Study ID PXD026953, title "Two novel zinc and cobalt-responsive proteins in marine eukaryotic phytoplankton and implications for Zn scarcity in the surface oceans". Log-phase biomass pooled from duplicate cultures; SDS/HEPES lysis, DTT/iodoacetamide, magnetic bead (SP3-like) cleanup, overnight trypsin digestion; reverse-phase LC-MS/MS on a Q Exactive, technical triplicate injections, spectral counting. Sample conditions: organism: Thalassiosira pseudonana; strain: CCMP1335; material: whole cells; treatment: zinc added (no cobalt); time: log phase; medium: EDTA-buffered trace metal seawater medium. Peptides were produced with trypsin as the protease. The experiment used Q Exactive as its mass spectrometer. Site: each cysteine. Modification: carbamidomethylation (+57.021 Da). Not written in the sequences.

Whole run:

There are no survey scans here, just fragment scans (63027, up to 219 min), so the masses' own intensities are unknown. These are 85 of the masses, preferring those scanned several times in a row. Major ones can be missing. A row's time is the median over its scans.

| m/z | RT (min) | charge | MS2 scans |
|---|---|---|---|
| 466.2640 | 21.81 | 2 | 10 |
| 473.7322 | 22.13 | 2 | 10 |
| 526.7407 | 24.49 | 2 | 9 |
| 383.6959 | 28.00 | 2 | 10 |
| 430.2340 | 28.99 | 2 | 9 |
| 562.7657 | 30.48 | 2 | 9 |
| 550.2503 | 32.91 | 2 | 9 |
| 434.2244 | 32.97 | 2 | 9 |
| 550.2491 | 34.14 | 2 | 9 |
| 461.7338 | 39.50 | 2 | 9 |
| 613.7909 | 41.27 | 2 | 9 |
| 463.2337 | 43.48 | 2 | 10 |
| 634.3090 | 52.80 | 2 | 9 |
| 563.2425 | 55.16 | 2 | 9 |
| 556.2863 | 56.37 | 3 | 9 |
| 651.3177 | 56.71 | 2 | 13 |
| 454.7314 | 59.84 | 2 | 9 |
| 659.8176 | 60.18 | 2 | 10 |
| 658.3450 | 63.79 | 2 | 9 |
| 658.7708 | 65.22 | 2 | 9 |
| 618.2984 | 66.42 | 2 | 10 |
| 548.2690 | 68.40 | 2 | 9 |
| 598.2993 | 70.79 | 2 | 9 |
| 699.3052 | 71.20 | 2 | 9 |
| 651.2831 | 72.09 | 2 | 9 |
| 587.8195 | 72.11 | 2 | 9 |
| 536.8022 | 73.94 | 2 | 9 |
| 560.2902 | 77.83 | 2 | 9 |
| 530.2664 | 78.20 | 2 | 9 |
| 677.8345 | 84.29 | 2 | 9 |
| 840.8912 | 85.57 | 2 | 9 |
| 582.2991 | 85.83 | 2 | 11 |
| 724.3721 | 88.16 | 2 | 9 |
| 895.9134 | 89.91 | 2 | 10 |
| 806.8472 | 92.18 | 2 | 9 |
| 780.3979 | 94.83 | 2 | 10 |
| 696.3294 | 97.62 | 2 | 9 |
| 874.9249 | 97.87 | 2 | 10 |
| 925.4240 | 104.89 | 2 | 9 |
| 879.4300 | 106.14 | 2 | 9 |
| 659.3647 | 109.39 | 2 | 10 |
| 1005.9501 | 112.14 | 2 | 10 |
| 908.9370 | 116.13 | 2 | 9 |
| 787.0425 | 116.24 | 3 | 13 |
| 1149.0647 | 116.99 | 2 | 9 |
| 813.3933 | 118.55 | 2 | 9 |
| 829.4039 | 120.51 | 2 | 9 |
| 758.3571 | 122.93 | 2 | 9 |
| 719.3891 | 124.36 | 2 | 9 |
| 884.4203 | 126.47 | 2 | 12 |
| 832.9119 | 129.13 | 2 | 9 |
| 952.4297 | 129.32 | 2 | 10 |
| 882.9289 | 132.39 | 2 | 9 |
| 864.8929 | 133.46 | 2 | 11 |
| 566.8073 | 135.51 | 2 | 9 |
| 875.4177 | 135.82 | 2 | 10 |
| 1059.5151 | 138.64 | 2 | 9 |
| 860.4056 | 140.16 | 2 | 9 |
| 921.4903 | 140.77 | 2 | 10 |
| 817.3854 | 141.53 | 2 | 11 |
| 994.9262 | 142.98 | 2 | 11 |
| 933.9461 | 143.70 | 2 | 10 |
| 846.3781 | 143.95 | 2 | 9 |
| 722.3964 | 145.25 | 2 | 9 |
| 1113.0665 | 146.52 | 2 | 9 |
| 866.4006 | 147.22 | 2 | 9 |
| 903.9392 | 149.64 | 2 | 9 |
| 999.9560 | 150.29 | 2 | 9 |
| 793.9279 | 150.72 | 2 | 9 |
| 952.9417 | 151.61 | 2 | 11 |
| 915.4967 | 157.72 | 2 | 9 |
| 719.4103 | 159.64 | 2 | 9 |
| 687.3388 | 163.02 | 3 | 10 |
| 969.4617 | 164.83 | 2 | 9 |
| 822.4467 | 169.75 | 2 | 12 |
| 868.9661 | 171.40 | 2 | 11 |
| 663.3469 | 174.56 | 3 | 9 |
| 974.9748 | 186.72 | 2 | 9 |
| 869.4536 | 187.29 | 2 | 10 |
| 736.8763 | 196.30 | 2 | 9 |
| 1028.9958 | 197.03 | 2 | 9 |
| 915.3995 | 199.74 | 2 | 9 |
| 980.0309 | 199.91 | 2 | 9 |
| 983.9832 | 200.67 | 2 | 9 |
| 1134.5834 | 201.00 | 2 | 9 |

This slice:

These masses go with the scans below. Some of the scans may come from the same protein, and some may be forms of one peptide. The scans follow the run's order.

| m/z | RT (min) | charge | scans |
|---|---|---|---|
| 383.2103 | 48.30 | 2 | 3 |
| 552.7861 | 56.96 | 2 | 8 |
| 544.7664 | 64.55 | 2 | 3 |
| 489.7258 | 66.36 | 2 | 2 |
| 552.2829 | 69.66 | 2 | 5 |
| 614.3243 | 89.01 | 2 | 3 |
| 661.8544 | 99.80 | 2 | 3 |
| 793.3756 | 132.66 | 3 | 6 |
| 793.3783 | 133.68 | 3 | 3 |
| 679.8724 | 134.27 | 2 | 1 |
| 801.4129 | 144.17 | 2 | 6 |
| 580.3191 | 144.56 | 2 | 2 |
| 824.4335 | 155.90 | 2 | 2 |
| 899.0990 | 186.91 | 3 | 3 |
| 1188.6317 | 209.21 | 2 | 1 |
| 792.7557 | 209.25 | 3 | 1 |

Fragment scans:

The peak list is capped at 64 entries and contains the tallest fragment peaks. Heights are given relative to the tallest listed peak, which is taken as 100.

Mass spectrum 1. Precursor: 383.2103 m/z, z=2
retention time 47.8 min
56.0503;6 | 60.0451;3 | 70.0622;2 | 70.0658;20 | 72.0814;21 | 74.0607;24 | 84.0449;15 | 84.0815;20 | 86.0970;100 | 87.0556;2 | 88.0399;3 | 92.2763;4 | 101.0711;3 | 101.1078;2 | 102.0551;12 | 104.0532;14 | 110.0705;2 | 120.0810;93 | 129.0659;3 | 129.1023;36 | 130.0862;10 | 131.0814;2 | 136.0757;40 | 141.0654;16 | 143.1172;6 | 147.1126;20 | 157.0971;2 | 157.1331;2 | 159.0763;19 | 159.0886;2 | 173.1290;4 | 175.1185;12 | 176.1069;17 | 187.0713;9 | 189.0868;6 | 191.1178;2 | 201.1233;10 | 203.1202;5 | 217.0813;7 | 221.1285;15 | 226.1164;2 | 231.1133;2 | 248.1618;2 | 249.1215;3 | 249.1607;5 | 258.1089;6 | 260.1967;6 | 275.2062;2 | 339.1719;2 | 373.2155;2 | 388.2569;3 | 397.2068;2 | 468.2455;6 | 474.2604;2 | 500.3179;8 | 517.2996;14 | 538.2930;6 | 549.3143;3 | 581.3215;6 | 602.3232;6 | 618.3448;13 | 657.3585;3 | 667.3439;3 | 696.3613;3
Peak assignments: no ion series assigned
Ranked matches: no peptide assigned

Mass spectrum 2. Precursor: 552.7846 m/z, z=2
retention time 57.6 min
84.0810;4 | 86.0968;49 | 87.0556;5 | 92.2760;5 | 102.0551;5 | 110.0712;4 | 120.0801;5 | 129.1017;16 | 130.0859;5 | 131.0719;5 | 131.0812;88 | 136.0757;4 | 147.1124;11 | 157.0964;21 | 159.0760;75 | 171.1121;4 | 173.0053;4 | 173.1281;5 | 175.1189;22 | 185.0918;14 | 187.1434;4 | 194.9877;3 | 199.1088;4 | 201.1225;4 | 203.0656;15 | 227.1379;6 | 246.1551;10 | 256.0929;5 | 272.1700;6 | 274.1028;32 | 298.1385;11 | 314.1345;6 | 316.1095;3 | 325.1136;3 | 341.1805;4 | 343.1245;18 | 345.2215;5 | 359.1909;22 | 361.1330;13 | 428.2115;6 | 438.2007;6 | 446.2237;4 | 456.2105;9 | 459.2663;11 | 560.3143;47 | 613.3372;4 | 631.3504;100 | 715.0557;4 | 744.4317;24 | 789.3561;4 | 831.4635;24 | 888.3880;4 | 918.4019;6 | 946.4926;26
Peak assignments:
y1 +R: 175.1189
y2 +A: 246.1551
y3 +V: 345.2215
y4 +N: 459.2663
y5 +T: 560.3143
y6 +A: 631.3504
y7 +L: 744.4317
y8 +S: 831.4635
y9 +D: 946.4926
b2 +SA: 159.0760
b3 +D: 274.1028
b4 +S: 361.1330
y6-H2O: 613.3372
b3-H2O: 256.0929
b4-H2O: 343.1245
b5-H2O: 456.2105
a2: 131.0812
internal VA: 171.1121
internal SL-CO: 173.1281
internal SL: 201.1225
internal DS: 203.0656
imm L/I: 86.0968
imm N: 87.0556
Ranked matches:
1. SADSLATNVAR (0.99)
Protein: 60S ribosomal protein L13 (RL13e, B8C0K6, Thalassiosira pseudonana)

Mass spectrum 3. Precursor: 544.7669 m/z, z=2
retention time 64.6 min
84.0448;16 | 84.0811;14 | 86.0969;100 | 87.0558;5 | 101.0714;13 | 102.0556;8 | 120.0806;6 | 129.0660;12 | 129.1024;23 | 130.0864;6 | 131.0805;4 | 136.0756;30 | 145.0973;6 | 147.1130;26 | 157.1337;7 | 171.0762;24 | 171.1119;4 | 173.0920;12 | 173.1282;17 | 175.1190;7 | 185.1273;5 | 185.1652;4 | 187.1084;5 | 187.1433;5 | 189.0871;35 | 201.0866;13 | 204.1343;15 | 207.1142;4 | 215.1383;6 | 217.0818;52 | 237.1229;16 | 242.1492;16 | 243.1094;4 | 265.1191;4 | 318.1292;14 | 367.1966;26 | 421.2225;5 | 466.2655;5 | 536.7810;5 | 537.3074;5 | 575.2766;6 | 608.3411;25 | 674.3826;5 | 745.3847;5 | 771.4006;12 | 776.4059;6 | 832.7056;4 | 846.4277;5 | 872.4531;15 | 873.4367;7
Peak assignments:
y1 +K: 147.1130
y2 +G: 204.1343
y3 +Y: 367.1966
y4 +V: 466.2655
y5 +A: 537.3074
y6 +A: 608.3411
y7 +Y: 771.4006
y8 +T: 872.4531
b2 +TD: 217.0818
b3 +T: 318.1292
y1-H2O: 129.1024
y1-NH3: 130.0864
y2-NH3: 187.1084
a2: 189.0871
internal AV: 171.1119
internal TY-CO: 237.1229
internal AAV: 242.1492
internal TY: 265.1191
imm K-NH3: 84.0811
imm Y: 136.0756
Ranked matches:
1. TDTYAAVYGK (0.99)
Protein: 40S ribosomal protein S7 (RS7, B8BUN1, Thalassiosira pseudonana)

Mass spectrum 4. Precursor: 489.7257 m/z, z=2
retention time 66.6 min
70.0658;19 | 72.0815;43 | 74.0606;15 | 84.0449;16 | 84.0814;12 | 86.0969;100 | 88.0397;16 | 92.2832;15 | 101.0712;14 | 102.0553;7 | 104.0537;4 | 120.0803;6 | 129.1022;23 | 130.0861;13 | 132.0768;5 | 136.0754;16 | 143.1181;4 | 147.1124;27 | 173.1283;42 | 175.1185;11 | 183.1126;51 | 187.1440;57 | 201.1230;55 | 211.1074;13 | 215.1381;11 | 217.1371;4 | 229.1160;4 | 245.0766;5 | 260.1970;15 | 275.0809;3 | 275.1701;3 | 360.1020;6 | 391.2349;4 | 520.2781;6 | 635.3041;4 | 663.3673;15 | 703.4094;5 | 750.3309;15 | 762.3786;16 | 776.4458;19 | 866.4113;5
Peak assignments:
y1 +K: 147.1124
y2 +L: 260.1970
y3 +M: 391.2349
y4 +E: 520.2781
y5 +D: 635.3041
y6 +D: 750.3309
b2 +EV: 229.1160
y1-H2O: 129.1022
y1-NH3: 130.0861
b2-H2O: 211.1074
a1: 102.0553
a2: 201.1230
internal DE: 245.0766
internal DDE: 360.1020
imm V: 72.0815
imm E-H2O: 84.0449
imm K-NH3: 84.0814
imm L/I: 86.0969
imm D: 88.0397
imm M: 104.0537
Ranked matches:
1. EVDDEMLK (0.99)
Protein: Tubulin beta chain (TUB3, B8BRR6, Thalassiosira pseudonana)

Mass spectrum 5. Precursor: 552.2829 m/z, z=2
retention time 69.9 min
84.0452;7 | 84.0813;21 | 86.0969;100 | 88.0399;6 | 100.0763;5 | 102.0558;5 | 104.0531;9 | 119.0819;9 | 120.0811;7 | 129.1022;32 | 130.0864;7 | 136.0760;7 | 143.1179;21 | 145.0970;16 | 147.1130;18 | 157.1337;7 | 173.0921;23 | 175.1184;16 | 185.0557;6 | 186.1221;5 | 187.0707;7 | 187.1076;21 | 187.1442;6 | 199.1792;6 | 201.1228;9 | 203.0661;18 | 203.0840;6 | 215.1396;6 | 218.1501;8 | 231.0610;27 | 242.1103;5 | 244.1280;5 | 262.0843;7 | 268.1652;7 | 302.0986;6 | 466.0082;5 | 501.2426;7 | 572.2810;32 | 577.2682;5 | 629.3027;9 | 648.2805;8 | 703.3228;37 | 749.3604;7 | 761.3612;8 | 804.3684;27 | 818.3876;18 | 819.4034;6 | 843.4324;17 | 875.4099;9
Peak assignments:
y1 +K: 147.1130
y2 +A: 218.1501
y6: 648.2805
y7 +I: 761.3612
y8 +G: 818.3876
b2 +AT: 173.0921
y1-H2O: 129.1022
y1-NH3: 130.0864
y2-NH3: 201.1228
b3-H2O: 268.1652
a2: 145.0970
imm E-H2O: 84.0452
imm K-NH3: 84.0813
imm L/I: 86.0969
imm D: 88.0399
imm E: 102.0558
Ranked matches:
1. ATLGIDEADAK (0.99)
Protein: Uncharacterized protein (THAPSDRAFT_21043, B8BS77, Thalassiosira pseudonana)
Probably co-isolated: DDATMAYYR/2 at m/z 553.23, with y1 175.1184, b2 231.0610, b3 302.0986, y3 501.2426, y4 572.2810, y5 703.3228, y6 804.3684, y7 875.4099

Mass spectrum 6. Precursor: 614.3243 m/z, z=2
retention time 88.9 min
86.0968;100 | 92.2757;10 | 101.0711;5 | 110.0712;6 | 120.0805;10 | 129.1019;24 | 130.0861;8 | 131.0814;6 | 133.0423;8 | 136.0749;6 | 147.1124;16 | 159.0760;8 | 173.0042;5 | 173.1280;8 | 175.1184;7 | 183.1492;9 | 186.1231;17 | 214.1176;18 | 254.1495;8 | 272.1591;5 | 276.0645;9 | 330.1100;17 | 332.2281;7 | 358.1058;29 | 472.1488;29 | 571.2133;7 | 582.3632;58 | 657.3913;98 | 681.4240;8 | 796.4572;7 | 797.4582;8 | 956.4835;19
Peak assignments:
y1 +K: 147.1124
y6: 582.3632
y7 +V: 681.4240
y8 +D: 796.4572
y9 +C: 956.4835
b2 +AS: 159.0760
b3 +I: 272.1591
y1-H2O: 129.1019
y1-NH3: 130.0861
b3-H2O: 254.1495
a2: 131.0814
internal CD: 276.0645
imm L/I: 86.0968
imm C(cam): 133.0423
Ranked matches:
1. ASICDVPPAGLK (0.99)
Protein: Tubulin beta chain (TUB3, B8BRR6, Thalassiosira pseudonana)

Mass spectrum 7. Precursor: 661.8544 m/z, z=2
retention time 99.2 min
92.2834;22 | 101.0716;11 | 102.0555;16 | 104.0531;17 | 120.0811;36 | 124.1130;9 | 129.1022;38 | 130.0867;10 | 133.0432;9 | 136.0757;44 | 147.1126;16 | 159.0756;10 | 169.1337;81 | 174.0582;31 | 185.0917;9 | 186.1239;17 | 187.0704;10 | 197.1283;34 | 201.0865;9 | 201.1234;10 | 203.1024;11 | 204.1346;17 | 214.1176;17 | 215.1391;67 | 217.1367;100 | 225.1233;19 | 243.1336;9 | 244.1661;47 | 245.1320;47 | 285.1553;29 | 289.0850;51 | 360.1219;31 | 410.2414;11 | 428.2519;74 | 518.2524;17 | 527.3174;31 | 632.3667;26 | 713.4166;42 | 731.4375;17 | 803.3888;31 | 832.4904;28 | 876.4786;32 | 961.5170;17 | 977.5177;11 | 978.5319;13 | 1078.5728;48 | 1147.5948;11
Peak assignments:
y1 +K: 147.1126
y2 +P: 244.1661
y4 +PS: 428.2519
y5 +V: 527.3174
y7 +SV: 713.4166
y8 +Y: 876.4786
y9 +T: 977.5177
y10 +T: 1078.5728
b2 +IM: 245.1320
y1-H2O: 129.1022
y1-NH3: 130.0867
y4-H2O: 410.2414
a2: 217.1367
internal VP-CO: 169.1337
internal PS: 185.0917
internal VP: 197.1283
internal TT: 203.1024
imm M: 104.0531
imm Y: 136.0757
Ranked matches:
1. IMTTYSVVPSPK (0.99)
Protein: Tubulin beta chain (TUB3, B8BRR6, Thalassiosira pseudonana)

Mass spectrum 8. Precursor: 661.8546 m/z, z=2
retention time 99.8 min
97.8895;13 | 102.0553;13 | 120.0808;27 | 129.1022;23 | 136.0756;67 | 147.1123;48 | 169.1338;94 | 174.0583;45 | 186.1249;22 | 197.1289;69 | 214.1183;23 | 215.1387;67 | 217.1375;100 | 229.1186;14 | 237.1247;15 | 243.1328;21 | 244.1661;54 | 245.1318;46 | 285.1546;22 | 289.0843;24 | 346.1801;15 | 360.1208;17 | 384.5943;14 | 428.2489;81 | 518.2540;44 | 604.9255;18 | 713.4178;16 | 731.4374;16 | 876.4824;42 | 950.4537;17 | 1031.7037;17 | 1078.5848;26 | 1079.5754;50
Same precursor as scan 7. Recurring here: scan 7's b2, y1, y2, y4, y7, y8 and y10.
Peak assignments:
y1 +K: 147.1123
y2 +P: 244.1661
y4 +PS: 428.2489
y7 +SVV: 713.4178
y8 +Y: 876.4824
y10 +TT: 1078.5848
b2 +IM: 245.1318
b3 +T: 346.1801
y1-H2O: 129.1022
a2: 217.1375
internal VP-CO: 169.1338
internal VP: 197.1289
imm Y: 136.0756
Ranked matches:
1. IMTTYSVVPSPK (0.99)
Protein: Tubulin beta chain (TUB3, B8BRR6, Thalassiosira pseudonana)

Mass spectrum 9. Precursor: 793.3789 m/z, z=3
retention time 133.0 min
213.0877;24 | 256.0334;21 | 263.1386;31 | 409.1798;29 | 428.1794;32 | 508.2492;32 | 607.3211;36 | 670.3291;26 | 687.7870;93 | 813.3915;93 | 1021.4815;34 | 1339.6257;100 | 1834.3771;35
Peak assignments:
y7: 813.3915
y12: 1339.6257
y12 2+: 670.3291
b4: 409.1798
b5 +V: 508.2492
b6 +V: 607.3211
b10-H2O: 1021.4815
internal PSQD: 428.1794
Ranked matches:
1. AAHEVVMDSVPSQDVTAYTAMR (0.60)
Protein: 60S ribosomal protein L13 (RL13e, B8C0K6, Thalassiosira pseudonana), if the peptide is right

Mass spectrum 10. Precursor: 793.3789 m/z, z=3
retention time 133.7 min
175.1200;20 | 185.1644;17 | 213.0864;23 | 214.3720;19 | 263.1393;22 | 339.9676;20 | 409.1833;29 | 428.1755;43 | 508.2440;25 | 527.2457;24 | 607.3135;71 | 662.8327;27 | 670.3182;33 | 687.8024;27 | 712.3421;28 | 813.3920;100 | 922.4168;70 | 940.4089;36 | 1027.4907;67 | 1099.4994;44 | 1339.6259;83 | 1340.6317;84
Peak assignments:
y1 +R: 175.1200
y6: 712.3421
y7 +T: 813.3920
y9 +DV: 1027.4907
y12 +PSQ: 1339.6259
y12 2+: 670.3182
b4: 409.1833
b5 +V: 508.2440
b6 +V: 607.3135
b9 +MDS: 940.4089
b9-H2O: 922.4168
internal PSQD: 428.1755
internal PSQDV: 527.2457
y12 isotope: 1340.6317
Ranked matches:
1. AAHEVVMDSVPSQDVTAYTAMR (0.90)
Protein: 60S ribosomal protein L13 (RL13e, B8C0K6, Thalassiosira pseudonana)

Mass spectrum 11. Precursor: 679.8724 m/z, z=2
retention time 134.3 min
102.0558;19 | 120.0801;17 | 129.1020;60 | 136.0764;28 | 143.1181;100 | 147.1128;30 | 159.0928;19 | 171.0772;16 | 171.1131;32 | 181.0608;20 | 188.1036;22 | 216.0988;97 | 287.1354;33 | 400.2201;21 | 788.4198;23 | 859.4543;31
Peak assignments:
y1 +K: 147.1128
y7: 788.4198
y8 +A: 859.4543
b2 +NT: 216.0988
b3 +A: 287.1354
b4 +L: 400.2201
y1-H2O: 129.1020
a2: 188.1036
internal VA-CO: 143.1181
internal VA: 171.1131
Ranked matches:
1. NTALVALQDAVDK at M+1 (0.99)
Protein: Uncharacterized protein (THAPSDRAFT_21043, B8BS77, Thalassiosira pseudonana)

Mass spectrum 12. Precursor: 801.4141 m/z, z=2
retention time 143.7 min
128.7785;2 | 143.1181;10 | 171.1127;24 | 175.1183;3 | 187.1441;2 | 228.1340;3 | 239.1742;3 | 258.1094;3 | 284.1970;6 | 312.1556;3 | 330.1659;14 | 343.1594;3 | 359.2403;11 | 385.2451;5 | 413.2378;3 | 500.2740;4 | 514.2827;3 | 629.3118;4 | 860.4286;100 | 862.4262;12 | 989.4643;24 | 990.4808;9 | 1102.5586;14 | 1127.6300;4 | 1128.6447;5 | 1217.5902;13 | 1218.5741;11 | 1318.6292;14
Peak assignments:
y1 +R: 175.1183
y3 +AI: 359.2403
y8: 860.4286
y9 +E: 989.4643
y10 +L: 1102.5586
y11 +D: 1217.5902
y12 +T: 1318.6292
b2 +AV: 171.1127
b3 +L: 284.1970
b4 +T: 385.2451
b5 +D: 500.2740
a2: 143.1181
internal LTD-H2O: 312.1556
internal LTD: 330.1659
Ranked matches:
1. AVLTDLEPGTMDAIR (0.99)
Protein: Tubulin beta chain (TUB3, B8BRR6, Thalassiosira pseudonana)

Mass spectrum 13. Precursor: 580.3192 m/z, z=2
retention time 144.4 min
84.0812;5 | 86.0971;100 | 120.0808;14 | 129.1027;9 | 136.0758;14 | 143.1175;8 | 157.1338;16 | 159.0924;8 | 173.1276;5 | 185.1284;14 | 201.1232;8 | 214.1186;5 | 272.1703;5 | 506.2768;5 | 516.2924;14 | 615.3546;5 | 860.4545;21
Peak assignments:
y2 +PR: 272.1703
y4 +PF: 516.2924
y5 +V: 615.3546
y7 +NM: 860.4545
b2 +LS: 201.1232
a2: 173.1276
internal VN: 214.1186
imm L/I: 86.0971
imm F: 120.0808
Ranked matches:
1. LSVNMVPFPR (0.98)
Protein: Tubulin beta chain (TUB3, B8BRR6, Thalassiosira pseudonana)

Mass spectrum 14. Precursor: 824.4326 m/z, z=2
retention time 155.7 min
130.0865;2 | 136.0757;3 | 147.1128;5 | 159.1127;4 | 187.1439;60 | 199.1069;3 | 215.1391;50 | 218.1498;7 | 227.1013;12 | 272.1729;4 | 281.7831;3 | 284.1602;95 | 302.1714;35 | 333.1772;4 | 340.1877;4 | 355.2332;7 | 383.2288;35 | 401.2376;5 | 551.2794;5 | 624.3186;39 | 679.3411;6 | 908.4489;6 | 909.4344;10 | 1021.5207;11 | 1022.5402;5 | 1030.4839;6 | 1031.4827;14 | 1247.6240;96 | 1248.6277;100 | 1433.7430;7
Peak assignments:
y1 +K: 147.1128
y2 +A: 218.1498
y3 +D: 333.1772
y5 +AF: 551.2794
y6 +Q: 679.3411
y8 +TQ: 908.4489
y9 +L: 1021.5207
y11 +PE: 1247.6240
y11 2+: 624.3186
b2 +TL: 215.1391
b3 +S: 302.1714
b4 +V: 401.2376
y1-NH3: 130.0865
b3-H2O: 284.1602
b4-H2O: 383.2288
a2: 187.1439
internal PE-CO: 199.1069
internal PE: 227.1013
internal PEL: 340.1877
y11 isotope: 1248.6277
Ranked matches:
1. TLSVPELTQQAFDAK (0.99)
Protein: Tubulin beta chain (TUB3, B8BRR6, Thalassiosira pseudonana)

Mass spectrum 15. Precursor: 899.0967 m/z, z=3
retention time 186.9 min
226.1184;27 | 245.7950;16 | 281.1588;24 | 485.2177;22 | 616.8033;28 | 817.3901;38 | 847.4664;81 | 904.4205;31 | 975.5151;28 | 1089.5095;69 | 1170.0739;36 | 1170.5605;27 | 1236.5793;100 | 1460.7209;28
Peak assignments:
y8: 817.3901
y9 +S: 904.4205
y11 +GQ: 1089.5095
y12 +F: 1236.5793
y22 2+: 1170.0739
b3 +AGP: 226.1184
b6 +MGA: 485.2177
Ranked matches:
1. AGPMGAVFRPDNFVFGQSGAGNNWAK (0.90)
Protein: Tubulin beta chain (TUB3, B8BRR6, Thalassiosira pseudonana)

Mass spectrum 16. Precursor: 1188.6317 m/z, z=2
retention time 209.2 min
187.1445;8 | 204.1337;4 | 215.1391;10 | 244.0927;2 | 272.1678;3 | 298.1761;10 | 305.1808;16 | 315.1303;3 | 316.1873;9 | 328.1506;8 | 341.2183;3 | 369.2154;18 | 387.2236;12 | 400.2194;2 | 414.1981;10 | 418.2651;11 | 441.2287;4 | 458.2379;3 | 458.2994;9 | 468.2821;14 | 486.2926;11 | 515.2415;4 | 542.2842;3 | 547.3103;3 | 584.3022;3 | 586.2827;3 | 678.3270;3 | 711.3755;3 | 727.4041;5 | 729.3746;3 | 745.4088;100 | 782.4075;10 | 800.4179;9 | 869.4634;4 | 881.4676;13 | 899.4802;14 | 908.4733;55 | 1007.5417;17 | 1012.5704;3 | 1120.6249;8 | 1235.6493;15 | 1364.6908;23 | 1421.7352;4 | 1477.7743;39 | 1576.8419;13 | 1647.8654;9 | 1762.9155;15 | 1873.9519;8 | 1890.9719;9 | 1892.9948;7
Peak assignments:
y2 +GK: 204.1337
y3 +T: 305.1808
y4 +I: 418.2651
y5 +E: 547.3103
y7 +PT: 745.4088
y8 +Y: 908.4733
y9 +V: 1007.5417
y10 +I: 1120.6249
y11 +D: 1235.6493
y12 +E: 1364.6908
y13 +L: 1477.7743
y14 +V: 1576.8419
y15 +A: 1647.8654
y16 +D: 1762.9155
y17 +Q: 1890.9719
b2 +TL: 215.1391
b3 +T: 316.1873
b4 +A: 387.2236
b5 +V: 486.2926
b7 +QD: 729.3746
b8 +A: 800.4179
b9 +V: 899.4802
b10 +L: 1012.5704
y7-H2O: 727.4041
y17-NH3: 1873.9519
b3-H2O: 298.1761
b4-H2O: 369.2154
b5-H2O: 468.2821
b7-H2O: 711.3755
b8-H2O: 782.4075
b9-H2O: 881.4676
a2: 187.1445
a5: 458.2994
internal QD: 244.0927
internal QDA: 315.1303
internal PTE: 328.1506
internal TAVQ: 400.2194
internal AVQD: 414.1981
internal PTEIT: 542.2842
Ranked matches:
1. TLTAVQDAVLEDIVYPTEITGK (0.99)
Protein: 40S ribosomal protein S7 (RS7, B8BUN1, Thalassiosira pseudonana)

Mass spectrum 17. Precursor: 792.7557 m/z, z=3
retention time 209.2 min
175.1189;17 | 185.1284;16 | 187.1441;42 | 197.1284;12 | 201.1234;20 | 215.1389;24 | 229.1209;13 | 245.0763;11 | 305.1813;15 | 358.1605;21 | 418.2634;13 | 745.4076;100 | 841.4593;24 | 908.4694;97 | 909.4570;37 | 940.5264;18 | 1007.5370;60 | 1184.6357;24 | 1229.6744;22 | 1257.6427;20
Same neutral mass as scan 16, in a different charge state and at about the same time. Shared peaks include that scan's b2, y3, y4, y7, y8 and y9.
Peak assignments:
y3 +TGK: 305.1813
y4 +I: 418.2634
y7 +PTE: 745.4076
y8 +Y: 908.4694
y9 +V: 1007.5370
b2 +TL: 215.1389
y4-NH3 2+: 201.1234
b2-H2O: 197.1284
a2: 187.1441
internal ED: 245.0763
internal LED: 358.1605
Ranked matches:
1. TLTAVQDAVLEDIVYPTEITGK (0.90)
Protein: 40S ribosomal protein S7 (RS7, B8BUN1, Thalassiosira pseudonana)

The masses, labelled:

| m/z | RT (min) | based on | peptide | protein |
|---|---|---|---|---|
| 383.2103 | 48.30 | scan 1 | not assigned | - |
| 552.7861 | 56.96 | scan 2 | SADSLATNVAR | RL13e |
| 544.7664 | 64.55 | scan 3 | TDTYAAVYGK | RS7 |
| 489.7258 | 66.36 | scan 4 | EVDDEMLK | TUB3 |
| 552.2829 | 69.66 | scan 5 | ATLGIDEADAK | Uncharacterized protein (B8BS77) |
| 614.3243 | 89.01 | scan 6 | ASICDVPPAGLK | TUB3 |
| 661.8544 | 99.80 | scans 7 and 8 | IMTTYSVVPSPK | TUB3 |
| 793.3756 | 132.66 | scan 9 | AAHEVVMDSVPSQDVTAYTAMR (uncertain) | RL13e, if the peptide is right |
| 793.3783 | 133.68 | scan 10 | AAHEVVMDSVPSQDVTAYTAMR | RL13e |
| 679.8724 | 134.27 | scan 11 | NTALVALQDAVDK at M+1 | Uncharacterized protein (B8BS77) |
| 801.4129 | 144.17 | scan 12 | AVLTDLEPGTMDAIR | TUB3 |
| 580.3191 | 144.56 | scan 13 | LSVNMVPFPR | TUB3 |
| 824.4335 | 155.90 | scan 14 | TLSVPELTQQAFDAK | TUB3 |
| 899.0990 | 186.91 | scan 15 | AGPMGAVFRPDNFVFGQSGAGNNWAK | TUB3 |
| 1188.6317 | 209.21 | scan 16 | TLTAVQDAVLEDIVYPTEITGK | RS7 |
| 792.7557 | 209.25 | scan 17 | TLTAVQDAVLEDIVYPTEITGK | RS7 |

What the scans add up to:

- Scans 2 and 10: 2 peptides of 60S ribosomal protein L13 (RL13e, B8C0K6, Thalassiosira pseudonana). These scans cover residues 110-120 and 165-186 of its 206 residues. Scan 9 may belong here too.
- Scans 3, 16 and 17: 2 peptides of 40S ribosomal protein S7 (RS7, B8BUN1, Thalassiosira pseudonana). These scans cover residues 118-139 and 167-176 of its 188 residues.
- Scans 4, 6, 7, 8, 12, 13, 14 and 15: 7 peptides of Tubulin beta chain (TUB3, B8BRR6, Thalassiosira pseudonana). These scans cover residues 64-104, 164-175, 254-263, 284-298, 326-333 and 352-363 of its 449 residues.
- Scans 5 and 11: 2 peptides of Uncharacterized protein (THAPSDRAFT_21043, B8BS77, Thalassiosira pseudonana). These scans cover residues 351-361 and 487-499 of its 1206 residues.